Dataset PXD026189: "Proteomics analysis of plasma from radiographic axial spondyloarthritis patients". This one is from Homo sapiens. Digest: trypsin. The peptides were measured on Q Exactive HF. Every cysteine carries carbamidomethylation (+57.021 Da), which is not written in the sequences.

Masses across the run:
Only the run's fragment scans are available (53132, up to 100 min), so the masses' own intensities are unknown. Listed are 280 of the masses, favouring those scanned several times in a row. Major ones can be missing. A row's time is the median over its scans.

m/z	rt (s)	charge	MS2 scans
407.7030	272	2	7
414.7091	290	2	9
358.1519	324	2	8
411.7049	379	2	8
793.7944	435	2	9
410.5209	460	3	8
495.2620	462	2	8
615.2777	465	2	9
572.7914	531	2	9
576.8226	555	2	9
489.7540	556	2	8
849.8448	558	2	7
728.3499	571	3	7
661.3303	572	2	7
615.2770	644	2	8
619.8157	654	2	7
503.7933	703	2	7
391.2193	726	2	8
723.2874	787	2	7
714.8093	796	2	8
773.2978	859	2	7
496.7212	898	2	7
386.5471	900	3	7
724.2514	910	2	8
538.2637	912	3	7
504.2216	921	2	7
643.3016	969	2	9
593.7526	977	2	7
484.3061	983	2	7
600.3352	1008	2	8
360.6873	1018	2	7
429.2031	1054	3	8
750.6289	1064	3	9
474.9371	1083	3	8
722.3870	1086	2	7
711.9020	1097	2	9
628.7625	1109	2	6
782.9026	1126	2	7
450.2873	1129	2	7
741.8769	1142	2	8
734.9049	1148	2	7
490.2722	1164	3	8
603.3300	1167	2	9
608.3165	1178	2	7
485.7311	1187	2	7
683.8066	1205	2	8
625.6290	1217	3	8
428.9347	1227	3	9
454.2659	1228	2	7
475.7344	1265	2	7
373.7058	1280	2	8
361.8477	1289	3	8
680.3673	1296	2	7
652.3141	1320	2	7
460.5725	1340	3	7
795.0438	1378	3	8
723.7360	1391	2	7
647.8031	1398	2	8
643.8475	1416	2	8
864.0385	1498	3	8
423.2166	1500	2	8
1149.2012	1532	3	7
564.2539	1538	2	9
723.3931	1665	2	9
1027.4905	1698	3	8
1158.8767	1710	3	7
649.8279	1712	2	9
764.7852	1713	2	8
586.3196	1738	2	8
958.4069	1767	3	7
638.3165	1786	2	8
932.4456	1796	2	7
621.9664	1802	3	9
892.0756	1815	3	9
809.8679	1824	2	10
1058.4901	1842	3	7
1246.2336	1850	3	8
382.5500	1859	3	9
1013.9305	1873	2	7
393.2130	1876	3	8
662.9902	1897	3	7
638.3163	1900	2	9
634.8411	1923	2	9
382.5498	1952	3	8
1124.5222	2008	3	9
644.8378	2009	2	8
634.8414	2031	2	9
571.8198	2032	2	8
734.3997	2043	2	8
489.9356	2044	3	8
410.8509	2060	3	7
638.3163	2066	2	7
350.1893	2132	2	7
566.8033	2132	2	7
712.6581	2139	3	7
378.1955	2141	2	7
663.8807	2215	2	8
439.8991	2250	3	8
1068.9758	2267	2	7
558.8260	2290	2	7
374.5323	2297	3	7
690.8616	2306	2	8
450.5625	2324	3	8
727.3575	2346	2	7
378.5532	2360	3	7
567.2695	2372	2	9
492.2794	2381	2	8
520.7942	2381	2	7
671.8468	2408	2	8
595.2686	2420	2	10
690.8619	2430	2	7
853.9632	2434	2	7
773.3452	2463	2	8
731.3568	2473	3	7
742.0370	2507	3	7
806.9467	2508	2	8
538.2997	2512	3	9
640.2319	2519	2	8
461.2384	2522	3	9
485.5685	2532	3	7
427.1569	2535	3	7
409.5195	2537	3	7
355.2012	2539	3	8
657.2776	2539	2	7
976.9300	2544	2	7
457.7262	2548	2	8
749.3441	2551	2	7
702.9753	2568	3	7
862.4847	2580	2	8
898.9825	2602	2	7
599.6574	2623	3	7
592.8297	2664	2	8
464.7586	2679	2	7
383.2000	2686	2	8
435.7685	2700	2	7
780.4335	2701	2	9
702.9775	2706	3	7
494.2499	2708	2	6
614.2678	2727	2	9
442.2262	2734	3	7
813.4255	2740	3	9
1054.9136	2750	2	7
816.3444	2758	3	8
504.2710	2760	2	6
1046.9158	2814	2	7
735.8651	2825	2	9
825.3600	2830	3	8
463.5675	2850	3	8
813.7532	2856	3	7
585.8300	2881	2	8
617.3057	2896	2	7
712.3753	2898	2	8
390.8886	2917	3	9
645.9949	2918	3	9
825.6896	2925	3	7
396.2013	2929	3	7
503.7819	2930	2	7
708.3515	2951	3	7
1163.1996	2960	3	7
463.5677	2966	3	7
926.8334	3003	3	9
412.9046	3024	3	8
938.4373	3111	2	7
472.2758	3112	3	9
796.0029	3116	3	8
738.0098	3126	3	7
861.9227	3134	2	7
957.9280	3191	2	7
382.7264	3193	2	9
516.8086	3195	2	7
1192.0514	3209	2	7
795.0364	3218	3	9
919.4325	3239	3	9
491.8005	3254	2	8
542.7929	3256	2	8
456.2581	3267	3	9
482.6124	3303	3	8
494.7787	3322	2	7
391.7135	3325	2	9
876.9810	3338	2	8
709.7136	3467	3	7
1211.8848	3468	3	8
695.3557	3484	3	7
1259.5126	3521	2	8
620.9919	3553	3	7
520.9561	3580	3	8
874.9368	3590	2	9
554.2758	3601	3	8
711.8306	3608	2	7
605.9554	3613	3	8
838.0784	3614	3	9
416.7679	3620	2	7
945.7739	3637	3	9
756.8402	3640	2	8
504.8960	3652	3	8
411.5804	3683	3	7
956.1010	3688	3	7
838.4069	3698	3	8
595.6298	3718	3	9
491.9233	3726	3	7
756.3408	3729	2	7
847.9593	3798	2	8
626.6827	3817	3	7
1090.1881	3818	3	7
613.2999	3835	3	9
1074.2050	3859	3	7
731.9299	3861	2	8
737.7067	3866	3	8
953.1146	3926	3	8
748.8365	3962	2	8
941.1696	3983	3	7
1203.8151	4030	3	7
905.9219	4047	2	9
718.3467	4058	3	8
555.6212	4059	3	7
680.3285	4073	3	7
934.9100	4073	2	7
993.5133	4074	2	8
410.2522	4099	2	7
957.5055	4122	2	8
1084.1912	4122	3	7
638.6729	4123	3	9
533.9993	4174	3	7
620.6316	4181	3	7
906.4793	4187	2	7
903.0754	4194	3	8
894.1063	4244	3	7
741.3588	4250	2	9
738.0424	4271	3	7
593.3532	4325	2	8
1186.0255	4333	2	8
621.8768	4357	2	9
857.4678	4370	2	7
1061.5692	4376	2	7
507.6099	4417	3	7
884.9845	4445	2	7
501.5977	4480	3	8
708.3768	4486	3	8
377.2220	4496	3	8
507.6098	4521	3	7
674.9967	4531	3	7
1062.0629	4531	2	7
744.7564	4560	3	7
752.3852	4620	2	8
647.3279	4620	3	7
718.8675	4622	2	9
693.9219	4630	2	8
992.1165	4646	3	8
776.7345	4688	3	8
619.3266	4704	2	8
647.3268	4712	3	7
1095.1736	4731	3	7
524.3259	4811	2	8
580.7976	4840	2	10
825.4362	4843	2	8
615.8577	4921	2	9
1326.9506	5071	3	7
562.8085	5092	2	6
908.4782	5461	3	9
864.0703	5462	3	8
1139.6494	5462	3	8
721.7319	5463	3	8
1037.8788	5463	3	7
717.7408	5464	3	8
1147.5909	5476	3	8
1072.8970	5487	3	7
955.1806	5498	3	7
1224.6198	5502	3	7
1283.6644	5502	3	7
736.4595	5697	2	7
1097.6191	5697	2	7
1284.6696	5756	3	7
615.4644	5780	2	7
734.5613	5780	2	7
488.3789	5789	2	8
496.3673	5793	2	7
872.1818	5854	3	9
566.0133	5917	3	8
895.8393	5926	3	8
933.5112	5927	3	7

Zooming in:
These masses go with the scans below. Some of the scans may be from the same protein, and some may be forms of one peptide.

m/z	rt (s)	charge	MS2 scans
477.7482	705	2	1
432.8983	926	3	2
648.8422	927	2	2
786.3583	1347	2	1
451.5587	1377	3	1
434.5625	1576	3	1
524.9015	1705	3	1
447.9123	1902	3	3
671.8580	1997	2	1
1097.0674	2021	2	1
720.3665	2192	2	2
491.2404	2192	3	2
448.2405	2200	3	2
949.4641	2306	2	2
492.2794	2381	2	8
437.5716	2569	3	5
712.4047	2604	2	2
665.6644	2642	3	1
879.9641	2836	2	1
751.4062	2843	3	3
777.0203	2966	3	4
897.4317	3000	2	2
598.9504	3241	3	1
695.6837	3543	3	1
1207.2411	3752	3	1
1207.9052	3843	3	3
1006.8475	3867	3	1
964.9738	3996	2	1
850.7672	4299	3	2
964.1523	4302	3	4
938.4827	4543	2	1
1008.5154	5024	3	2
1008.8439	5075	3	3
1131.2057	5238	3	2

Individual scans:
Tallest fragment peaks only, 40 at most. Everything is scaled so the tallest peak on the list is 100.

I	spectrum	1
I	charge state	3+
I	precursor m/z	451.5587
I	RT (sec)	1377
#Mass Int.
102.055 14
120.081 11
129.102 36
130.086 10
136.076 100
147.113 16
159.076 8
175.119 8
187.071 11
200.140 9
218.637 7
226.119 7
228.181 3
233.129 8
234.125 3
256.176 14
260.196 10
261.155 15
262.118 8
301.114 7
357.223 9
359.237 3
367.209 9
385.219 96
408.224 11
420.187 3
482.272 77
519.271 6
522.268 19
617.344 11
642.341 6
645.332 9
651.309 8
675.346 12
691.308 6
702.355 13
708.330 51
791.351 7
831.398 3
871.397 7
Assigned peaks:
147.11  y1+ +K
261.16  y2+ +N
408.22  y3+ +F
522.27  y4+ +N
651.31  y5+ +E
708.33  y6+ +G
871.40  y7+ +Y
256.18  b2+ +RV
385.22  b3+ +E
482.27  b4+ +P
645.33  b5+ +Y
702.36  b6+ +G
831.40  b7+ +E
129.10  y1-H2O+
130.09  y1-NH3+
691.31  y6-NH3+
120.08  b2-NH3++
367.21  b3-H2O+
233.13  b4-NH3++
228.18  a2+
357.22  a3+
617.34  a5+
159.08  int(GE-CO)
187.07  int(GE)
234.13  int(NF-CO)
262.12  int(NF)
301.11  int(GEN)
102.06  immonium E
136.08  immonium Y
Top candidate: RVEPYGENFNK (confidence 0.99)

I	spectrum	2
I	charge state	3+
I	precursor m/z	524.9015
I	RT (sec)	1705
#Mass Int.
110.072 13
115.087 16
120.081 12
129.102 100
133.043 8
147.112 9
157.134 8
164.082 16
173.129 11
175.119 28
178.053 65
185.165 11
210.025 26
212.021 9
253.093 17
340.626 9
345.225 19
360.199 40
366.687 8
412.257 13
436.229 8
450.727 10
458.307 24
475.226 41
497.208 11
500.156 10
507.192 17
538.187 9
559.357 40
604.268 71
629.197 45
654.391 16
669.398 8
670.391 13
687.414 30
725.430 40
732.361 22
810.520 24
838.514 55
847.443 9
Assigned peaks:
175.12  y1+ +R
345.23  y3+ +AV
458.31  y4+ +L
559.36  y5+ +T
687.41  y6+ +Q
847.44  y7+ +C
253.09  b2+ +N[Deamidated]H
500.16  b4+ +SC
629.20  b5+ +E
669.40  y6-H2O+
670.39  y6-NH3+
110.07  immonium H
133.04  immonium C(cam)
Top candidate: N[Deamidated]HSCEPCQTLAVR (confidence 0.98)

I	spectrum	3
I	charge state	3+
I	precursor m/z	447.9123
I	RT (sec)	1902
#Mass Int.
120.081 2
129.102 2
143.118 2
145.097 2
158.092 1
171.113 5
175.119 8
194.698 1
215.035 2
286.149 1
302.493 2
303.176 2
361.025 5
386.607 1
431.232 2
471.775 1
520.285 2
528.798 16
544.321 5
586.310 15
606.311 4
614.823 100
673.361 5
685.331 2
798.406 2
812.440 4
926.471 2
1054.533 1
Assigned peaks:
175.12  y1+ +R
303.18  y2+ +Q
431.23  y3+ +Q
544.32  y4+ +L
673.36  y5+ +E
471.78  y7++ +LR
528.80  y8++ +N
586.31  y9++ +D
614.82  y10++ +G
171.11  b2+ +IG
798.41  b7+
520.29  b9++ +LQ
158.09  y1-NH3+
286.15  y2-NH3+
812.44  y6-NH3+
606.31  y10-NH3++
143.12  a2+
Top candidate: IGDNLRELQQR (confidence 0.99)

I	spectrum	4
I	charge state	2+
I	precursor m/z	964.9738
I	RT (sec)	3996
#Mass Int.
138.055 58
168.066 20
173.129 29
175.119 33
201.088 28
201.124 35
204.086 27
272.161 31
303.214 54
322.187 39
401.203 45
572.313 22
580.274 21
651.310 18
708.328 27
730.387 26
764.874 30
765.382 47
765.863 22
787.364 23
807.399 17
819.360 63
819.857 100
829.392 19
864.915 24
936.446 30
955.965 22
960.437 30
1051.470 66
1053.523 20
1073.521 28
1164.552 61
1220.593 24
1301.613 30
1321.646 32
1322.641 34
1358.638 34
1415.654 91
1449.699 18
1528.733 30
Assigned peaks:
175.12  y1+ +R
322.19  y2+ +F
580.27  y4+ +EE
807.40  y6+ +QV
936.45  y7+ +Q[Deamidated]
1051.47  y8+ +D
1164.55  y9+ +L
1301.61  y10+ +H
651.31  y10++
1358.64  y11+ +G
1415.65  y12+ +G
708.33  y12++
1528.73  y13+ +L
764.87  y13++
829.39  y14++ +E
864.92  y15++ +A
201.12  b2+ +SL
272.16  b3+ +A
401.20  b4+ +E
765.38  b8+
173.13  a2+
955.97  precursor-H2O++
201.09  int(AE)
Top candidate: SLAELGGHLDQ[Deamidated]QVEEFR (confidence 0.95)

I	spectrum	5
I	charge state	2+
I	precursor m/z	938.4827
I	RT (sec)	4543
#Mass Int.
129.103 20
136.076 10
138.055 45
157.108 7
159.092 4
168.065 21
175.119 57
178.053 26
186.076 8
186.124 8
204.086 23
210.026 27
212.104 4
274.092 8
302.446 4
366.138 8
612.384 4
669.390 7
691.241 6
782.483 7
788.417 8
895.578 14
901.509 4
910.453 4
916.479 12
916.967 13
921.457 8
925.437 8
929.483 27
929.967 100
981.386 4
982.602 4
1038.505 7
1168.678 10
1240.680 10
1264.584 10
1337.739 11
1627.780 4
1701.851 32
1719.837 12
Assigned peaks:
175.12  y1+ +R
981.39  y9+
1264.58  y12+ +GII
1719.84  y16+
612.38  b5+
782.48  b7+ +GI
895.58  b8+ +I
982.60  b9+ +S
1168.68  b10+ +W
1701.85  b16+
157.11  y1-H2O+
691.24  y7-NH3+
929.48  precursor-H2O++
929.97  precursor-NH3++
159.09  immonium W
Top candidate: RLTLQGIISWGSGCGDR (confidence 0.90)

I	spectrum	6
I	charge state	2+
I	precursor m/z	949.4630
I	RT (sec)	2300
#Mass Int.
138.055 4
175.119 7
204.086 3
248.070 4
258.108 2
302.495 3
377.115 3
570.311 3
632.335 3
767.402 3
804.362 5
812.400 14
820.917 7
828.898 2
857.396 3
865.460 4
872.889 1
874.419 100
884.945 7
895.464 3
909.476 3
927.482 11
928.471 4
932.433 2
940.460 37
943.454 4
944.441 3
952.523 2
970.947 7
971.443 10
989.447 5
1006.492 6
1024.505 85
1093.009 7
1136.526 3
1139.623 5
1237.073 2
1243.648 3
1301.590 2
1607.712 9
Assigned peaks:
175.12  y1+ +R
874.42  y8+
989.45  y9+ +N[Deamidated]
820.92  y15++
884.95  y16++ +Q
258.11  b2+ +EQ
909.48  b8+
1024.51  b9+ +N[Deamidated]
857.40  y8-NH3+
971.44  y9-H2O+
812.40  y15-NH3++
1006.49  b9-H2O+
940.46  precursor-H2O++
248.07  int(SC)
Top candidate: EQPPSLTRN[Deamidated]GPLSCGQR (confidence 0.90)

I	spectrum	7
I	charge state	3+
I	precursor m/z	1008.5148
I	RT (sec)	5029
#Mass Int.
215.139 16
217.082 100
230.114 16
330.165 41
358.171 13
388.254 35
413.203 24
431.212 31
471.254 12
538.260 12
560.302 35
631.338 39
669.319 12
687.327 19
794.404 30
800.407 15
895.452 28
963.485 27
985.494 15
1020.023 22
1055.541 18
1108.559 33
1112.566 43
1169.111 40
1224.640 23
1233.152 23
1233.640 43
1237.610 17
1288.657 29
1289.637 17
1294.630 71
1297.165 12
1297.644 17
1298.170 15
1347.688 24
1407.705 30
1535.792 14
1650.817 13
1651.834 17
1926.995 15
Assigned peaks:
388.25  y3+ +LQK
560.30  y5+ +GD
631.34  y6+ +A
794.40  y7+ +Y
895.45  y8+ +T
1108.56  y10+ +VN
1237.61  y11+ +E
1294.63  y12+ +G
1407.71  y13+ +L
1535.79  y14+ +K
1650.82  y15+ +D
963.49  y17++ +FQ
1020.02  y18++ +L
1055.54  y19++ +A
1112.57  y20++ +N
1169.11  y21++ +L
1297.17  y23++ +QQ
1347.69  y24++ +T
217.08  b2+ +SE
330.17  b3+ +L
431.21  b4+ +T
687.33  b6+ +QQ
800.41  b7+ +L
985.49  b9+ +NA
1288.66  y23-NH3++
413.20  b4-H2O+
669.32  b6-H2O+
215.14  int(LT)
230.11  int(TQ)
358.17  int(TQQ)
471.25  int(LTQQ)
1651.83  y15+ iso1
Top candidate: SELTQQLNALFQDKLGEVNTYAGDLQK (confidence 0.99)

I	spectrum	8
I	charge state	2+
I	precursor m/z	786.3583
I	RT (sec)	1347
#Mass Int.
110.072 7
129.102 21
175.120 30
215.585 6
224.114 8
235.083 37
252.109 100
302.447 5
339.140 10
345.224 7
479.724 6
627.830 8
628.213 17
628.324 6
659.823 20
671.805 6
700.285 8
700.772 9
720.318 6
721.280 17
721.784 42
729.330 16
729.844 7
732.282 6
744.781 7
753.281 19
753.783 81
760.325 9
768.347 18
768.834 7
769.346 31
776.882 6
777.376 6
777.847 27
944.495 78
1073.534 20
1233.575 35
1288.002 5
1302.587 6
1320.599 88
Compared with scan 2, the neutral mass is about 0.98 Da lighter. Recurring here: scan 2's y1+ and y3+. Moved by the same mass: scan 2's b2+ to 252.11, b5+ to 628.21.
Assigned peaks:
175.12  y1+ +R
345.22  y3+ +AV
944.50  y8+
1073.53  y9+ +E
1233.58  y10+ +C
1320.60  y11+ +S
729.33  y12++ +H
252.11  b2+ +NH
339.14  b3+ +S
628.21  b5+ +CE
1302.59  y11-H2O+
720.32  y12-H2O++
235.08  b2-NH3+
224.11  a2+
777.85  precursor-NH3++
110.07  immonium H
Top candidate: NHSCEPCQTLAVR (confidence 0.99)

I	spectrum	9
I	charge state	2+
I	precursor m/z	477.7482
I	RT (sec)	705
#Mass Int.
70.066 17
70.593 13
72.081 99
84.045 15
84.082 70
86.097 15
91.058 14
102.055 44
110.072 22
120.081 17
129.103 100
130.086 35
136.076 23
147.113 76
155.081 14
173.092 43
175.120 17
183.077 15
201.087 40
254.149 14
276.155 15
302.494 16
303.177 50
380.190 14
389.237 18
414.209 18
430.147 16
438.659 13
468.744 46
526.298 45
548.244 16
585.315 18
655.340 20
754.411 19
Assigned peaks:
147.11  y1+ +K
276.16  y2+ +Q[Deamidated]
389.24  y3+ +L
526.30  y4+ +H
655.34  y5+ +E
754.41  y6+ +V
201.09  b2+ +EA
129.10  y1-H2O+
130.09  y1-NH3+
183.08  b2-H2O+
548.24  b5-H2O+
102.06  a1+
173.09  a2+
468.74  precursor-H2O++
380.19  int(EHL)
72.08  immonium V
84.05  immonium E-H2O
84.08  immonium K-NH3
86.10  immonium L/I
110.07  immonium H
Top candidate: EAVEHLQ[Deamidated]K (confidence 0.99)

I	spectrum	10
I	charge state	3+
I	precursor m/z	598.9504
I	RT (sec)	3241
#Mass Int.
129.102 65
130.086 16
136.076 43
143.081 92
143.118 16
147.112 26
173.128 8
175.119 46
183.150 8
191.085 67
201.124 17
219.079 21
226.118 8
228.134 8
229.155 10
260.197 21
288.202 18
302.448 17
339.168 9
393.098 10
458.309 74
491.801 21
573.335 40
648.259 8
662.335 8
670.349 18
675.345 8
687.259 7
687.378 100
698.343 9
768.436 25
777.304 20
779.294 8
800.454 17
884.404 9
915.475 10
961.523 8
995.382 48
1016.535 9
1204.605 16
Assigned peaks:
175.12  y1+ +R
288.20  y2+ +L
458.31  y4+ +GL
573.34  y5+ +D
687.38  y6+ +N
800.45  y7+ +I
1016.54  y9+ +TN[Deamidated]
1204.61  y11+ +GM
219.08  b2+ +SM
648.26  b6+
779.29  b7+ +M
995.38  b9+ +TN[Deamidated]
670.35  y6-NH3+
191.09  a2+
228.13  int(IN)
Top candidate: SMEDKGMTN[Deamidated]INDGLLR (confidence 0.98)

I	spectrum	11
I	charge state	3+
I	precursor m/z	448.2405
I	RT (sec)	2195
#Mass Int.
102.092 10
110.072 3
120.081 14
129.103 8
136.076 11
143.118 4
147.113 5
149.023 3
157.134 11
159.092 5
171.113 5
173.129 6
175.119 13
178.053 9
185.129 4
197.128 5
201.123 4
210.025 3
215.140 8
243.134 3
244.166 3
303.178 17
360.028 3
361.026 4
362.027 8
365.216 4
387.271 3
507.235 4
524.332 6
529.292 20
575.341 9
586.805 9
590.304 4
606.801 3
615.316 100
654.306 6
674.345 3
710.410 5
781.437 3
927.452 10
Compared with scan 3, this peptide measures about 0.98 Da heavier. Recurring here: that scan's b2+, y1+ and y2+. Shifted by that mass, divided by the ion's charge: scan 3's y5+ to 674.35, y8++ to 529.29, y9++ to 586.81, y10++ to 615.32.
Assigned peaks:
175.12  y1+ +R
303.18  y2+ +Q
674.35  y5+ +ELQ[Deamidated]
529.29  y8++ +NLR
586.81  y9++ +D
615.32  y10++ +G
171.11  b2+ +IG
606.80  y10-NH3++
143.12  a2+
215.14  int(EL-CO)
243.13  int(EL)
Top candidate: IGDNLRELQ[Deamidated]QR (confidence 0.90)

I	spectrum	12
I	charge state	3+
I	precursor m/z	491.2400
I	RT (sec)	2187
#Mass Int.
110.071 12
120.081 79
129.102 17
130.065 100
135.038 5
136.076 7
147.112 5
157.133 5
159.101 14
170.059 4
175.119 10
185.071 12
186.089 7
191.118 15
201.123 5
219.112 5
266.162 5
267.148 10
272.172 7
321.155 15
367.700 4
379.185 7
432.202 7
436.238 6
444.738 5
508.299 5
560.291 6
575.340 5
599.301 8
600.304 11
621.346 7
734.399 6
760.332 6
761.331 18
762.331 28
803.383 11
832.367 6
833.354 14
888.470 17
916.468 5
Assigned peaks:
175.12  y1+ +R
432.20  b3+ +FFH
560.29  b4+ +K
803.38  b6+ +NE
916.47  b7+ +I
321.16  y2-NH3+
267.15  a2+
888.47  a7+
110.07  immonium H
120.08  immonium F
136.08  immonium Y
Top candidate: FFHKNEIW[Dioxidation]YR (confidence 0.50) / other (confidence 0.50)

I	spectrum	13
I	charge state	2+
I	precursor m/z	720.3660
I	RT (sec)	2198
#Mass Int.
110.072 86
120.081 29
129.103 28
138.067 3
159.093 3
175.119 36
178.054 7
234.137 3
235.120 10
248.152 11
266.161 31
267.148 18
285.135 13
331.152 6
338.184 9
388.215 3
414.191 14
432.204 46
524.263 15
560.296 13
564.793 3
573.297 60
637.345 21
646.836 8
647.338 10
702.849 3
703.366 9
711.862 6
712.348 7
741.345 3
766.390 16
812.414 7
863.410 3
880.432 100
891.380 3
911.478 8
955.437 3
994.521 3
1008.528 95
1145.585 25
Assigned peaks:
175.12  y1+ +R
338.18  y2+ +Y
524.26  y3+ +W
637.35  y4+ +I
766.39  y5+ +E
880.43  y6+ +N
1008.53  y7+ +K
1145.59  y8+ +H
573.30  y8++
646.84  y9++ +F
432.20  b3+ +FFH
560.30  b4+ +K
863.41  y6-NH3+
414.19  b3-H2O+
267.15  a2+
266.16  int(HK)
285.14  int(FH)
110.07  immonium H
120.08  immonium F
159.09  immonium W
647.34  y9++ iso1
Top candidate: FFHKNEIWYR (confidence 0.99)

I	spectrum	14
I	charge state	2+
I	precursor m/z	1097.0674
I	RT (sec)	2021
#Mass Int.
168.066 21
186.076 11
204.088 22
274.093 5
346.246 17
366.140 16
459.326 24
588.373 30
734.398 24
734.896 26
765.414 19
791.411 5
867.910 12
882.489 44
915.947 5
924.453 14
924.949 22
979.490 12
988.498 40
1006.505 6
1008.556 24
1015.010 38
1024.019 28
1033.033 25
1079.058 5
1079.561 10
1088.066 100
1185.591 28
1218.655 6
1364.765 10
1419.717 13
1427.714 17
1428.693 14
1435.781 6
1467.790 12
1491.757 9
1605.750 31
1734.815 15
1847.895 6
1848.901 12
Assigned peaks:
346.25  y3+ +KAK
459.33  y4+ +L
588.37  y5+ +E
1008.56  y9+
1364.77  y12+ +SLR
1435.78  y13+ +A
882.49  y16++ +SLQ
1185.59  b11+
1419.72  b13+ +PH
1605.75  b15+ +AD
1734.82  b16+ +E
867.91  b16++
1847.90  b17+ +L
924.45  b17++
988.50  b18++ +K
1024.02  b19++ +A
915.95  b17-NH3++
979.49  b18-H2O++
1015.01  b19-H2O++
1088.07  precursor-H2O++
924.95  b17++ iso1
1848.90  b17+ iso1
Top candidate: ENADSLQASLRPHADELKAK (confidence 0.99)

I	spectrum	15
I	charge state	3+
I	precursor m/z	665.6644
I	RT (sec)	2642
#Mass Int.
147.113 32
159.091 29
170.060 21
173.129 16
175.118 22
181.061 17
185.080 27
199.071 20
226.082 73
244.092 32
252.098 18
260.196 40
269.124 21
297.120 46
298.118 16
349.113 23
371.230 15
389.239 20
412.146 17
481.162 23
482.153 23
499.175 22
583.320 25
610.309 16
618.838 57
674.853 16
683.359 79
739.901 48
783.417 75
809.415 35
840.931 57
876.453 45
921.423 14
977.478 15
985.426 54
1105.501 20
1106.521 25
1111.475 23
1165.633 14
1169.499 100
Assigned peaks:
147.11  y1+ +K
260.20  y2+ +L
389.24  y3+ +E
809.42  y7+
1165.63  y10+ +SLR
583.32  y10++
618.84  y11++ +A
683.36  y12++ +Q[Deamidated]
739.90  y13++ +L
783.42  y14++ +S
840.93  y15++ +D
876.45  y16++ +A
244.09  b2+ +EN
371.23  y3-H2O+
226.08  b2-H2O+
297.12  b3-H2O+
412.15  b4-H2O+
499.18  b5-H2O+
Top candidate: ENADSLQ[Deamidated]ASLRPHADELK (confidence 0.99)

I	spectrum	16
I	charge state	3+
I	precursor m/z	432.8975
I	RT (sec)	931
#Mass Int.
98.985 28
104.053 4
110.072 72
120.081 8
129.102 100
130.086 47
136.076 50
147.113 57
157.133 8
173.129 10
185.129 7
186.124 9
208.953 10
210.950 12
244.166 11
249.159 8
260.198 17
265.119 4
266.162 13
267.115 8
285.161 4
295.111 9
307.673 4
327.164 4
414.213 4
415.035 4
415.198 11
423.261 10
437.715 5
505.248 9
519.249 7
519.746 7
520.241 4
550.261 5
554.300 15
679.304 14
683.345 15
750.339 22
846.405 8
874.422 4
Assigned peaks:
147.11  y1+ +K
260.20  y2+ +L
423.26  y3+ +Y
554.30  y4+ +M
683.35  y5+ +E
846.41  y6+ +Y
266.16  b2+ +HK
307.67  b5++ +GKY
874.42  b7+ +EM
437.72  b7++
519.25  b8++ +Y
129.10  y1-H2O+
130.09  y1-NH3+
415.20  y6-NH3++
186.12  int(KG)
267.12  int(MY-CO)
295.11  int(MY)
104.05  immonium M
110.07  immonium H
136.08  immonium Y
519.75  b8++ iso1
Top candidate: HKGKYEMYLK (confidence 0.99)

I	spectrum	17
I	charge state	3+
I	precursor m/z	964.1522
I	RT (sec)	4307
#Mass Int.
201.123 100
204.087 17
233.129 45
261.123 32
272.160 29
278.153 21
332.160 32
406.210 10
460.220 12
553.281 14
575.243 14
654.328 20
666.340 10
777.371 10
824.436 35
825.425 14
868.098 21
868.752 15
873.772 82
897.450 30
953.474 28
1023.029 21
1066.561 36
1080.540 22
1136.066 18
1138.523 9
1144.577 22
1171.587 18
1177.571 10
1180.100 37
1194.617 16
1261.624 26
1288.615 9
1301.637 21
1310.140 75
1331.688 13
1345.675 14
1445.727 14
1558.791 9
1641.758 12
Assigned peaks:
278.15  y2+ +MK
406.21  y3+ +Q
553.28  y4+ +F
654.33  y5+ +T
824.44  y7+ +GL
953.47  y8+ +E
1066.56  y9+ +L
1194.62  y10+ +Q
1331.69  y11+ +H
666.34  y11++
1558.79  y13+ +LN
1023.03  y17++
1080.54  y18++ +D
1144.58  y19++ +Q
1180.10  y20++ +A
1261.62  y21++ +Y
1310.14  y22++ +P
873.77  y22+++
1345.68  y23++ +A
897.45  y23+++
201.12  b2+ +SL
272.16  b3+ +A
1445.73  b13+
261.12  y2-NH3+
1136.07  y19-NH3++
1171.59  y20-NH3++
1301.64  y22-NH3++
332.16  int(APY)
460.22  int(PYAQ)
575.24  int(PYAQD)
Top candidate: SLAPYAQDTQEKLNHQLEGLTFQMK (confidence 0.99)

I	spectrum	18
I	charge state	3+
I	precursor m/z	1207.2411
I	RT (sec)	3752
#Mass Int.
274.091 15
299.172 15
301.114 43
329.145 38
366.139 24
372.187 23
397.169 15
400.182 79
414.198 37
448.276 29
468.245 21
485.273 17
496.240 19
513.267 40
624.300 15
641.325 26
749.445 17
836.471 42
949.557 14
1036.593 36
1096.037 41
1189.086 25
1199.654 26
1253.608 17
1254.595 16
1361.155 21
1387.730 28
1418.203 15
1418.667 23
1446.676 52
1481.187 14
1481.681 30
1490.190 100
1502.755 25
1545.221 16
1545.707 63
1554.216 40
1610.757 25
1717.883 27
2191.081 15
Assigned peaks:
448.28  y4+
749.45  y7+ +STL
836.47  y8+ +S
949.56  y9+ +L
1036.59  y10+ +S
1199.65  y11+ +Y
1387.73  y13+ +ST
1502.76  y14+ +D
1717.88  y16+ +SK
2191.08  y20+
1096.04  y20++
1189.09  y22++ +SV
1253.61  y23++ +E
1361.16  y25++ +SQ
1446.68  y27++ +GN
1490.19  y28++ +S
1554.22  y29++ +Q
1610.76  y30++ +L
329.15  b3+ +VDN
400.18  b4+ +A
513.27  b5+ +L
641.33  b6+ +Q
1481.19  y28-H2O++
1481.68  y28-NH3++
1545.22  y29-H2O++
1545.71  y29-NH3++
496.24  b5-NH3+
624.30  b6-NH3+
372.19  a4+
485.27  a5+
299.17  int(NAL)
301.11  int(DNA)
414.20  int(DNAL)
Top candidate: VDNALQSGNSQESVTEQDSKDSTYSLSSTLTLSK (confidence 0.99)

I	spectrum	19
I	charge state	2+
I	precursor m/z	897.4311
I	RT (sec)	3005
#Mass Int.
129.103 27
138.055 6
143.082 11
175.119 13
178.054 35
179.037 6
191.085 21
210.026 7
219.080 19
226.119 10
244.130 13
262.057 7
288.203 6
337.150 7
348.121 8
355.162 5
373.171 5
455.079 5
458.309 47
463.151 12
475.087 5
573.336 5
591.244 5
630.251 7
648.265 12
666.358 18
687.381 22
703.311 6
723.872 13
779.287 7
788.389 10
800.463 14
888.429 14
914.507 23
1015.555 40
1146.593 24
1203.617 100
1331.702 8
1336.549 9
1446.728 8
Relative to scan 10, this peptide measures about 0.98 Da lighter. Shared peaks include scan 10's b2+, b6+, y1+, y2+, y4+, y5+, y6+ and y7+. Shifted by that mass: that scan's y9+ to 1015.56, y11+ to 1203.62.
Assigned peaks:
175.12  y1+ +R
288.20  y2+ +L
458.31  y4+ +GL
573.34  y5+ +D
687.38  y6+ +N
800.46  y7+ +I
914.51  y8+ +N
1015.56  y9+ +T
1146.59  y10+ +M
1203.62  y11+ +G
1331.70  y12+ +K
666.36  y12++
1446.73  y13+ +D
723.87  y13++
788.39  y14++ +E
219.08  b2+ +SM
348.12  b3+ +E
463.15  b4+ +D
591.24  b5+ +K
648.27  b6+ +G
1336.55  b12+
630.25  b6-H2O+
191.09  a2+
888.43  precursor-H2O++
244.13  int(DK)
355.16  int(EDK-H2O)
373.17  int(EDK)
Top candidate: SMEDKGMTNINDGLLR (confidence 0.99)

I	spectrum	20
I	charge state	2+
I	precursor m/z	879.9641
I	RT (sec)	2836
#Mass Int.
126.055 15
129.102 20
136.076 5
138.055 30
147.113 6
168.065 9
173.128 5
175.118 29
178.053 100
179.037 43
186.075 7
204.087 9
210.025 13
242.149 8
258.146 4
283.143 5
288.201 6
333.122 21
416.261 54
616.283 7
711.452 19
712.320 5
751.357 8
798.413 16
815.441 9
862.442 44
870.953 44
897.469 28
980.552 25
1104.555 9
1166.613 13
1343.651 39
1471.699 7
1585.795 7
Assigned peaks:
175.12  y1+ +R
288.20  y2+ +L
416.26  y3+ +Q
862.44  y7+
1104.56  y9+ +LE
815.44  y13++
897.47  b7+
1343.65  b11+
1471.70  b12+ +Q
870.95  precursor-H2O++
242.15  int(LQ)
136.08  immonium Y
Top candidate: ELQQRLEPYADQLR (confidence 0.90)

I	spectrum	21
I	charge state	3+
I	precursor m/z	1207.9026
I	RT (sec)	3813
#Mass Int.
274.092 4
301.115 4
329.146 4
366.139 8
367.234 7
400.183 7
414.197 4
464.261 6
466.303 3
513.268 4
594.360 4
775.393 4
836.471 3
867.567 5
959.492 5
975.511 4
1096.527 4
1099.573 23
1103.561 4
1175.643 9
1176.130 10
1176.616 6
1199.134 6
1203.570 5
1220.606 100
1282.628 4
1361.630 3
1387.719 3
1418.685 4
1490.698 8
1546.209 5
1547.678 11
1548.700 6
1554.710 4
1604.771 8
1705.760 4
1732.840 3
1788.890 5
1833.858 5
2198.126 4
Assigned peaks:
836.47  y8+
1387.72  y13+
1096.53  y20++
1361.63  y25++
1418.69  y26++ +N
1490.70  y28++ +SG
1554.71  y29++ +Q
329.15  b3+ +VDN
400.18  b4+ +A
513.27  b5+ +L
1546.21  y29-NH3++
Top candidate: VDNALQSGNSQESVTEQ[Deamidated]DSKDSTYSLSSTLTLSK isolated at M+1 (confidence 0.90)

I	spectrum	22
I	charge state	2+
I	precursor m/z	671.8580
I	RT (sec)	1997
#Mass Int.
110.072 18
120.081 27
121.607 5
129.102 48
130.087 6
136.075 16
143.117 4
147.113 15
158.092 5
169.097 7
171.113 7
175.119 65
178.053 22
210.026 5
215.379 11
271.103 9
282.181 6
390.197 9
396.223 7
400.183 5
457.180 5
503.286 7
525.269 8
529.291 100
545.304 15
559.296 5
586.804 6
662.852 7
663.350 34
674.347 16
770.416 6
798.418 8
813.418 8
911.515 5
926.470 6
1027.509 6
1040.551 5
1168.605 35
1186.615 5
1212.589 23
Same neutral mass as scan 11, in a different charge state, but 3 min earlier. A modification may sit on another residue here, which would move the fragments between the two sites. The peaks in common include that scan's b2+, y1+, y5+, y8++ and y9++.
Assigned peaks:
175.12  y1+ +R
545.30  y4+ +LQQ[Deamidated]
674.35  y5+ +E
529.29  y8++ +NLR
586.80  y9++ +D
171.11  b2+ +IG
400.18  b4+ +DN
798.42  b7+ +LRE
1168.61  b10+ +LQQ[Deamidated]
158.09  y1-NH3+
813.42  y6-NH3+
1040.55  y8-NH3+
1212.59  y10-NH3+
143.12  a2+
770.42  a7+
662.85  precursor-H2O++
663.35  precursor-NH3++
Top candidate: IGDNLRELQQ[Deamidated]R (confidence 0.90) / IGDNLRELQ[Deamidated]QR (confidence 0.05)
These differ only in where the modification sits.

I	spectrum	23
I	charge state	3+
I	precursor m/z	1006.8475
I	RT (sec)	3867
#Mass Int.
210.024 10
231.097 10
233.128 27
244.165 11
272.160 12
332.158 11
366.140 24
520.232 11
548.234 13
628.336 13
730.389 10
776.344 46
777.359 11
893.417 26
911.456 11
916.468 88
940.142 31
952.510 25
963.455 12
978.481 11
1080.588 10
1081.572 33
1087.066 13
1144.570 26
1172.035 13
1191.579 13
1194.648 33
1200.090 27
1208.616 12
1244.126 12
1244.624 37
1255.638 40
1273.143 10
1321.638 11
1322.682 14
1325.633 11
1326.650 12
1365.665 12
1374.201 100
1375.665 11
Against scan 17, this peptide measures about 128.09 Da heavier. The peaks in common include that scan's b3+. Shifted by that mass, divided by the ion's charge: that scan's y7+ to 952.51 (y8+ here), y8+ to 1081.57 (y9+ here), y9+ to 1194.65 (y10+ here), y11++ to 730.39 (y12++ here), y17++ to 1087.07 (y18++ here).
Assigned peaks:
952.51  y8+
1081.57  y9+ +E
1194.65  y10+ +L
730.39  y12++ +HQ
1087.07  y18++
1144.57  y19++ +D
1208.62  y20++ +Q
1244.13  y21++ +A
1374.20  y23++ +PY
916.47  y23+++
940.14  y24+++ +A
272.16  b3+ +SLA
1200.09  y20-NH3++
1365.67  y23-NH3++
244.17  a3+
332.16  int(APY)
Top candidate: SLAPYAQDTQEKLNHQLEGLTFQMKK (confidence 0.90)

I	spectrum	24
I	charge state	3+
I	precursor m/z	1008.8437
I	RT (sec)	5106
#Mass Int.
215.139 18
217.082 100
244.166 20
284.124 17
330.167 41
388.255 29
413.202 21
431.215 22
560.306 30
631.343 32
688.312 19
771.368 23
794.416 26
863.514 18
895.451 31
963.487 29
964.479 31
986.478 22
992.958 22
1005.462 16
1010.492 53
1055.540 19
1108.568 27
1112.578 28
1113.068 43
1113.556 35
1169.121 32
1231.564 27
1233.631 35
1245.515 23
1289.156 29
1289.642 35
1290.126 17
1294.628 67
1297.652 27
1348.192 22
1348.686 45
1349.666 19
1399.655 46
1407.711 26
Relative to scan 7, this peptide measures about 0.99 Da heavier. The peaks in common include scan 7's y8+, y10+, y12+, y13+, y17++, y19++, y20++ and y21++. Shifted by that mass, divided by the ion's charge: scan 7's b6+ to 688.31, b9+ to 986.48, y23++ to 1297.65, y24++ to 1348.19.
Assigned peaks:
388.26  y3+ +LQK
560.31  y5+ +GD
631.34  y6+ +A
794.42  y7+ +Y
895.45  y8+ +T
1108.57  y10+ +VN
1294.63  y12+ +GE
1407.71  y13+ +L
963.49  y17++
1055.54  y19++ +AL
1112.58  y20++ +N
1169.12  y21++ +L
1233.63  y22++ +Q[Deamidated]
1297.65  y23++ +Q
1348.19  y24++ +T
217.08  b2+ +SE
330.17  b3+ +L
431.22  b4+ +T
688.31  b6+ +QQ[Deamidated]
986.48  b9+ +LNA
1289.16  y23-NH3++
413.20  b4-H2O+
215.14  int(LT)
1348.69  y24++ iso1
Top candidate: SELTQQ[Deamidated]LNALFQDKLGEVNTYAGDLQK (confidence 0.90)

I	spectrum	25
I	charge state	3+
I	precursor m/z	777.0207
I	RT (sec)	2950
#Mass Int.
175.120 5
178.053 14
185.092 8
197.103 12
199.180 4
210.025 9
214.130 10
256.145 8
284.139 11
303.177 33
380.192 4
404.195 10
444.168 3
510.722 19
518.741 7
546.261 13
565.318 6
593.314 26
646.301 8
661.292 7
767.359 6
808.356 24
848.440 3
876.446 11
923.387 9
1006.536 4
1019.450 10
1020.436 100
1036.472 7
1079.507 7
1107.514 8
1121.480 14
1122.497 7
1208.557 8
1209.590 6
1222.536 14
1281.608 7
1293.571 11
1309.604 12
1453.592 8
Assigned peaks:
175.12  y1+ +R
303.18  y2+ +Q
546.26  y4+ +QD
661.29  y5+ +D
808.36  y6+ +F
923.39  y7+ +N[Deamidated]
1020.44  y8+ +P
510.72  y8++
1121.48  y9+ +T
1222.54  y10+ +T
1293.57  y11+ +A
1453.59  y12+ +C
214.13  b2+ +GR
593.31  b6+
876.45  b8+ +PW
1036.47  b9+ +C
518.74  b9++
1107.51  b10+ +A
1208.56  b11+ +T
1309.60  b12+ +T
197.10  b2-NH3+
1019.45  b9-NH3+
646.30  b12-H2O++
565.32  a6+
1281.61  a12+
256.15  int(PW-CO)
284.14  int(PW)
380.19  int(PGPQ)
444.17  int(PWC)
Top candidate: GRPGPQPWCATTPN[Deamidated]FDQDQR (confidence 0.99)

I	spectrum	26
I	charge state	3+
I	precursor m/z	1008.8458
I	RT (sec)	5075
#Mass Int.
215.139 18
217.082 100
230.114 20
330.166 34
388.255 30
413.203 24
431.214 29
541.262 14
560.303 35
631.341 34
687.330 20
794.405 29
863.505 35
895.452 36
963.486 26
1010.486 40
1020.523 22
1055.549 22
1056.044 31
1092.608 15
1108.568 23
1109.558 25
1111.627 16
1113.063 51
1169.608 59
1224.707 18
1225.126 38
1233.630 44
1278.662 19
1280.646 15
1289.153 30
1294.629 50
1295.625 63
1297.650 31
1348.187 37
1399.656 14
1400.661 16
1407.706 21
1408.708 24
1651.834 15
Same precursor as scan 24. A modification may sit on another residue here, which would move the fragments between the two sites. Recurring here: scan 24's y3+, y5+, y6+, y7+, y8+, y22++, y23++ and y24++.
Assigned peaks:
388.26  y3+ +LQK
560.30  y5+ +GD
631.34  y6+ +A
794.41  y7+ +Y
895.45  y8+ +T
1010.49  y9+ +N[Deamidated]
1109.56  y10+ +V
1295.63  y12+ +GE
1408.71  y13+ +L
1651.83  y15+ +DK
1020.52  y18++ +LFQ
1056.04  y19++ +A
1113.06  y20++ +N
1169.61  y21++ +L
1233.63  y22++ +Q
1297.65  y23++ +Q
1348.19  y24++ +T
217.08  b2+ +SE
330.17  b3+ +L
431.21  b4+ +T
687.33  b6+ +QQ
1225.13  y22-NH3++
1289.15  y23-NH3++
413.20  b4-H2O+
541.26  b5-H2O+
215.14  int(LT)
230.11  int(TQ)
Top candidate: SELTQQLNALFQDKLGEVN[Deamidated]TYAGDLQK (confidence 0.85) / SELTQQLN[Deamidated]ALFQDKLGEVNTYAGDLQK (confidence 0.10)
These differ only in where the modification sits.

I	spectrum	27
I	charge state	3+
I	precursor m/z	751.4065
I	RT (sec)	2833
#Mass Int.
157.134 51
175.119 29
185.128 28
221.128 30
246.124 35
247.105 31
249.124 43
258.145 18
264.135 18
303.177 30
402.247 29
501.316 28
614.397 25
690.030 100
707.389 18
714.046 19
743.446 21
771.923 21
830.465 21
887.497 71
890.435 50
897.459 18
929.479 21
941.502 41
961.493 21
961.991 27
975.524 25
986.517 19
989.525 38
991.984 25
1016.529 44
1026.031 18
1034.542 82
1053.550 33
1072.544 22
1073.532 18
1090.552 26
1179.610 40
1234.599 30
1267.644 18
Assigned peaks:
771.92  y14++
929.48  y17++ +AED
1034.54  y19++ +PL
690.03  y19+++
185.13  b2+ +LA
989.53  b19++
1053.55  b20++ +Q
258.15  y2-NH3+
1026.03  y19-NH3++
157.13  a2+
Top candidate: LAPLAEDVRGNLRGN[Deamidated]TEGLQK (confidence 0.25) / LAPLAEDVRGN[Deamidated]LRGNTEGLQK (confidence 0.05) / LAPLAEDVRGNLRGNTEGLQ[Deamidated]K (confidence 0.05) / other (confidence 0.65)
These differ only in where the modification sits.

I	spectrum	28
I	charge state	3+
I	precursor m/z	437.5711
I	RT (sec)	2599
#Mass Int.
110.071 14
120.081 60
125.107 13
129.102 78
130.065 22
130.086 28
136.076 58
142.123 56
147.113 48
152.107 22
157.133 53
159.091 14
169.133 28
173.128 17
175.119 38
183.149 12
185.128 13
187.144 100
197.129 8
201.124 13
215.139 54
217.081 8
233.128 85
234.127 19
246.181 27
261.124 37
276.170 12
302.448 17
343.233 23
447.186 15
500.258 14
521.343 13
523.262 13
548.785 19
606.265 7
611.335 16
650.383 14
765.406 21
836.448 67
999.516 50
Assigned peaks:
147.11  y1+ +K
246.18  y2+ +V
521.34  y4+ +FK
650.38  y5+ +E
765.41  y6+ +D
836.45  y7+ +A
999.52  y8+ +Y
500.26  y8++
548.79  y9++ +P
215.14  b2+ +LT
129.10  y1-H2O+
130.09  y1-NH3+
197.13  b2-H2O+
187.14  a2+
233.13  int(PY-CO)
261.12  int(PY)
276.17  int(FK)
447.19  int(PYAD)
120.08  immonium F
136.08  immonium Y
Top candidate: LTPYADEFKVK (confidence 0.99)

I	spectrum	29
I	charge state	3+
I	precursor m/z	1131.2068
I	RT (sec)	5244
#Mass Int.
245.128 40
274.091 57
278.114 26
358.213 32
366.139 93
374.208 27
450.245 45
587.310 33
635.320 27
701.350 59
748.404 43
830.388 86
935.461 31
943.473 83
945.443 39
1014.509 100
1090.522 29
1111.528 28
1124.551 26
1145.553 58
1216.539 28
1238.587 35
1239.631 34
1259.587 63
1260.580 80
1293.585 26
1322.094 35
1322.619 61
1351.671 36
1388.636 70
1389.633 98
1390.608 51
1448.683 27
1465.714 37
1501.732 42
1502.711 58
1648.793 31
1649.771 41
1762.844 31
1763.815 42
Assigned peaks:
450.25  y4+
587.31  y5+ +H
701.35  y6+ +N
830.39  y7+ +E
943.47  y8+ +L
1014.51  y9+ +A
1145.55  y10+ +M
1259.59  y11+ +N
1388.64  y12+ +E
1501.73  y13+ +L
1648.79  y14+ +F
1762.84  y15+ +N
1293.59  y22++
1322.09  y23++ +G
245.13  b2+ +FP
358.21  b3+ +L
635.32  b5+ +YN
748.40  b6+ +L
1124.55  b10+
1238.59  b11+ +N
1351.67  b12+ +L
1465.71  b13+ +N
935.46  b8-NH3+
1448.68  b13-NH3+
278.11  int(YN)
374.21  int(PLY)
1260.58  y11+ iso1
1389.63  y12+ iso1
Top candidate: FPLYNLGFGN[Deamidated]NLNYNFLENMALENHGFAR isolated at M+1 (confidence 0.85) / other (confidence 0.15)

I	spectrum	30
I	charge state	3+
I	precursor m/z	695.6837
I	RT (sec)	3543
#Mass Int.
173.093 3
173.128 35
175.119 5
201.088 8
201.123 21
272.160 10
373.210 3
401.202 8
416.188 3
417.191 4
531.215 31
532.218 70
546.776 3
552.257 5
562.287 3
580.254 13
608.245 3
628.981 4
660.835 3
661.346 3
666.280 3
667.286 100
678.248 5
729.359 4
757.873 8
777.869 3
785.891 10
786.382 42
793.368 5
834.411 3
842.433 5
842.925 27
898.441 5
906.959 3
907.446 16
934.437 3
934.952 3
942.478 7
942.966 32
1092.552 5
Assigned peaks:
175.12  y1+ +R
1092.55  y8+
546.78  y8++
660.84  y10++ +LD
729.36  y11++ +H
757.87  y12++ +G
786.38  y13++ +G
842.93  y14++ +L
907.45  y15++ +E
942.97  y16++ +A
628.98  y16+++
201.12  b2+ +SL
272.16  b3+ +A
401.20  b4+ +E
777.87  y13-NH3++
834.41  y14-NH3++
898.44  y15-H2O++
173.13  a2+
373.21  a4+
173.09  int(AE-CO)
201.09  int(AE)
Top candidate: SLAELGGHLDQ[Deamidated]QVEEFRR (confidence 0.50) / SLAELGGHLDQQ[Deamidated]VEEFRR (confidence 0.45)
These differ only in where the modification sits.

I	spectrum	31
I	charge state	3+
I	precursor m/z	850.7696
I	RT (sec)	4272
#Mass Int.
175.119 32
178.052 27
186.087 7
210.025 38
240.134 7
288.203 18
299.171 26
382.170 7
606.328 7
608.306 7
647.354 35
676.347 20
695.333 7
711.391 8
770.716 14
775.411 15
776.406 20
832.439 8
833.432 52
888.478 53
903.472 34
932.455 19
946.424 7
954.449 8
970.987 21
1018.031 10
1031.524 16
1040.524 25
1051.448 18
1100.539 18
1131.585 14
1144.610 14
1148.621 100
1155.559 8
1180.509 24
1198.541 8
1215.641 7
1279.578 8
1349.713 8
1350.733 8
Assigned peaks:
175.12  y1+ +R
288.20  y2+ +L
676.35  y5+ +MEQ
932.46  y7+ +QQ
1031.52  y8+ +V
1144.61  y9+ +L
1215.64  y10+ +A
Top candidate: RVEPYGENFNKALVQQMEQLR isolated at M+1 (confidence 0.50) / RVEPYGEN[Deamidated]FNKALVQQMEQLR (confidence 0.35) / other (confidence 0.15)
Either deamidation, or the instrument picked a heavier isotope.

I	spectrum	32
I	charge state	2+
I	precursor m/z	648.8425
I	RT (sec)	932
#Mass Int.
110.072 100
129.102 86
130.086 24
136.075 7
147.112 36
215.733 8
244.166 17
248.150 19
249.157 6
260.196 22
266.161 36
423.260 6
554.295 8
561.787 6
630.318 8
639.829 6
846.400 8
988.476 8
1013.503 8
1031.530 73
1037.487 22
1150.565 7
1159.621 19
The same neutral mass as scan 16, in a different charge state and at about the same time. Recurring here: scan 16's b2+, y1+, y2+, y3+, y4+ and y6+.
Assigned peaks:
147.11  y1+ +K
260.20  y2+ +L
423.26  y3+ +Y
554.30  y4+ +M
846.40  y6+ +YE
1031.53  y8+ +GK
1159.62  y9+ +K
266.16  b2+ +HK
1037.49  b8+
1150.57  b9+ +L
129.10  y1-H2O+
130.09  y1-NH3+
1013.50  y8-H2O+
248.15  b2-H2O+
639.83  precursor-H2O++
110.07  immonium H
136.08  immonium Y
Top candidate: HKGKYEMYLK (confidence 0.99)

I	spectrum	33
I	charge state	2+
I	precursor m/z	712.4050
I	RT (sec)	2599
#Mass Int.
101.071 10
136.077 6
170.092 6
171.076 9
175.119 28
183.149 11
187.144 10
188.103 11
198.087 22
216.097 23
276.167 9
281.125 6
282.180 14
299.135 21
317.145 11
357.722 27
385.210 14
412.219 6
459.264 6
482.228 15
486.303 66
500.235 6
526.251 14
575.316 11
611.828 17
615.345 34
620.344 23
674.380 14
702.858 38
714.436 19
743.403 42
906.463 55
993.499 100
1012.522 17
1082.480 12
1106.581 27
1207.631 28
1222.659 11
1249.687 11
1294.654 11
Assigned peaks:
175.12  y1+ +R
459.26  y4+ +GNL
714.44  y6+ +VR
357.72  y6++
620.34  y11++
282.18  b3+ +LAP
1249.69  b12+
1012.52  y9-NH3+
1222.66  y11-NH3+
611.83  y11-NH3++
526.25  int(PLAED)
Top candidate: LAPLAEDVRGNLR (confidence 0.90)
Apparently also in the isolation window: QSTLSYQEPLRT (2+, m/z 711.87): b2+ 216.10, y2+ 276.17, b3+ 317.15, y4+ 486.30, y5+ 615.35, y6+ 743.40, y7+ 906.46, y8+ 993.50, y9+ 1106.58, y10+ 1207.63, y11+ 1294.65

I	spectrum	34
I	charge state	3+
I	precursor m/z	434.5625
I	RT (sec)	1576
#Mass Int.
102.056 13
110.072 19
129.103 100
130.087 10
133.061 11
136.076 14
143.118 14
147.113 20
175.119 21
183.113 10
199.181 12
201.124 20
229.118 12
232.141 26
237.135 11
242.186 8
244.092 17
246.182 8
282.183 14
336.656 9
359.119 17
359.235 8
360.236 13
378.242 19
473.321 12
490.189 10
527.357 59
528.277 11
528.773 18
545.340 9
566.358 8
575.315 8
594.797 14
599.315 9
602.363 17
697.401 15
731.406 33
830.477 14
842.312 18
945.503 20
Assigned peaks:
175.12  y1+ +R
232.14  y2+ +G
360.24  y3+ +K
473.32  y4+ +L
602.36  y5+ +E
731.41  y6+ +E
830.48  y7+ +V
945.50  y8+ +N[Deamidated]
594.80  y10++ +DQ
229.12  b2+ +ID
528.28  y9-H2O++
528.77  y9-NH3++
201.12  a2+
359.12  int(DQN[Deamidated])
102.06  immonium E
Top candidate: IDQN[Deamidated]VEELKGR (confidence 0.85) / IDQ[Deamidated]NVEELKGR (confidence 0.15)
These differ only in where the modification sits.

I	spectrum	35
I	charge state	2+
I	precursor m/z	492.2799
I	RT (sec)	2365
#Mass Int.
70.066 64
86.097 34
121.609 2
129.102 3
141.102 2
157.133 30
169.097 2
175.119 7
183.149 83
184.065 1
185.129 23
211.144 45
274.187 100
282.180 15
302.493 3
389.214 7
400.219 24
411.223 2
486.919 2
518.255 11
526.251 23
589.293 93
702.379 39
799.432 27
Against scan 33, this peptide measures about 440.25 Da lighter. Shared peaks include scan 33's b3+ and y1+. Shifted by that mass, divided by the ion's charge: that scan's y6+ to 274.19 (y2+ here), y11++ to 400.22 (y7++ here).
Assigned peaks:
175.12  y1+ +R
274.19  y2+ +V
389.21  y3+ +D
518.26  y4+ +E
589.29  y5+ +A
702.38  y6+ +L
799.43  y7+ +P
400.22  y7++
185.13  b2+ +LA
282.18  b3+ +P
157.13  a2+
141.10  int(AP-CO)
169.10  int(AP)
183.15  int(PL-CO)
211.14  int(PL)
411.22  int(PLAE)
526.25  int(PLAED)
70.07  immonium P
86.10  immonium L/I
Top candidate: LAPLAEDVR (confidence 0.99)

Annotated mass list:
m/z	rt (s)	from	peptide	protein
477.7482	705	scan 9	EAVEHLQ[Deamidated]K	APOA4
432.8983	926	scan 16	HKGKYEMYLK	ITIH3
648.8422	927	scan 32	HKGKYEMYLK	ITIH3
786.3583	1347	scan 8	NHSCEPCQTLAVR	F12
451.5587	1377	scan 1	RVEPYGENFNK	APOA4
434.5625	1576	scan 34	IDQN[Deamidated]VEELKGR (site uncertain)	APOA4
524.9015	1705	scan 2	N[Deamidated]HSCEPCQTLAVR	F12
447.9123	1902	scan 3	IGDNLRELQQR	APOA4
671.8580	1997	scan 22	IGDNLRELQQ[Deamidated]R (site uncertain)	APOA4
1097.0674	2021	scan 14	ENADSLQASLRPHADELKAK	APOA4
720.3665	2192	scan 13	FFHKNEIWYR	F12
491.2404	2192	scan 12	FFHKNEIW[Dioxidation]YR (uncertain)	F12, if the peptide is right
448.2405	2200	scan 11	IGDNLRELQ[Deamidated]QR	APOA4
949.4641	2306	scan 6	EQPPSLTRN[Deamidated]GPLSCGQR	F12
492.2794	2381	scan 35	LAPLAEDVR	APOA4
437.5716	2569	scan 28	LTPYADEFKVK	APOA4
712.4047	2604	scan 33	LAPLAEDVRGNLR	APOA4
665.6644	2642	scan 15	ENADSLQ[Deamidated]ASLRPHADELK	APOA4
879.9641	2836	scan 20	ELQQRLEPYADQLR	APOA4
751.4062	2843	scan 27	LAPLAEDVRGNLRGN[Deamidated]TEGLQK (only a guess)	APOA4, if the peptide is right
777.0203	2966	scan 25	GRPGPQPWCATTPN[Deamidated]FDQDQR	F12
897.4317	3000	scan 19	SMEDKGMTNINDGLLR	ITIH3
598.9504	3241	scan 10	SMEDKGMTN[Deamidated]INDGLLR	ITIH3
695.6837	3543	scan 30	SLAELGGHLDQ[Deamidated]QVEEFRR (site uncertain)	APOA4
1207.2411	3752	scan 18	VDNALQSGNSQESVTEQDSKDSTYSLSSTLTLSK	IGKC (or a close relative)
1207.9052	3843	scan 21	VDNALQSGNSQESVTEQ[Deamidated]DSKDSTYSLSSTLTLSK isolated at M+1	IGKC (or a close relative)
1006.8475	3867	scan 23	SLAPYAQDTQEKLNHQLEGLTFQMKK	APOA4
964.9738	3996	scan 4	SLAELGGHLDQ[Deamidated]QVEEFR	APOA4
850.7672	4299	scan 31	RVEPYGENFNKALVQQMEQLR isolated at M+1 (uncertain)	APOA4
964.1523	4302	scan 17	SLAPYAQDTQEKLNHQLEGLTFQMK	APOA4
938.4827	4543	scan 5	RLTLQGIISWGSGCGDR	F12
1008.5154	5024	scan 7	SELTQQLNALFQDKLGEVNTYAGDLQK	APOA4
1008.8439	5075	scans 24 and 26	SELTQQ[Deamidated]LNALFQDKLGEVNTYAGDLQK	APOA4
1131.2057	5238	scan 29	FPLYNLGFGN[Deamidated]NLNYNFLENMALENHGFAR isolated at M+1	ITIH3

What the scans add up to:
- Scans 1, 3, 4, 7, 9, 11, 14, 15, 17, 20, 22, 23, 24, 26, 28, 30, 31, 33, 34 and 35: 16 peptides of Apolipoprotein A-IV (APOA4, P06727). These scans cover residues 44-78, 124-143, 170-211, 222-247, 267-279 and 288-326 of its 396 residues. Scan 27 may belong here too.
- Scans 2, 5, 6, 8, 13 and 25: 5 peptides of Coagulation factor XII (F12, P00748). These scans cover residues 65-84, 143-152, 346-362, 433-445 and 577-593 of its 615 residues. Scan 12 may belong here too.
- Scans 10, 16, 19, 29 and 32: 3 peptides of Inter-alpha-trypsin inhibitor heavy chain H3 (ITIH3, Q06033). These scans cover residues 163-172, 353-368 and 420-448 of its 890 residues.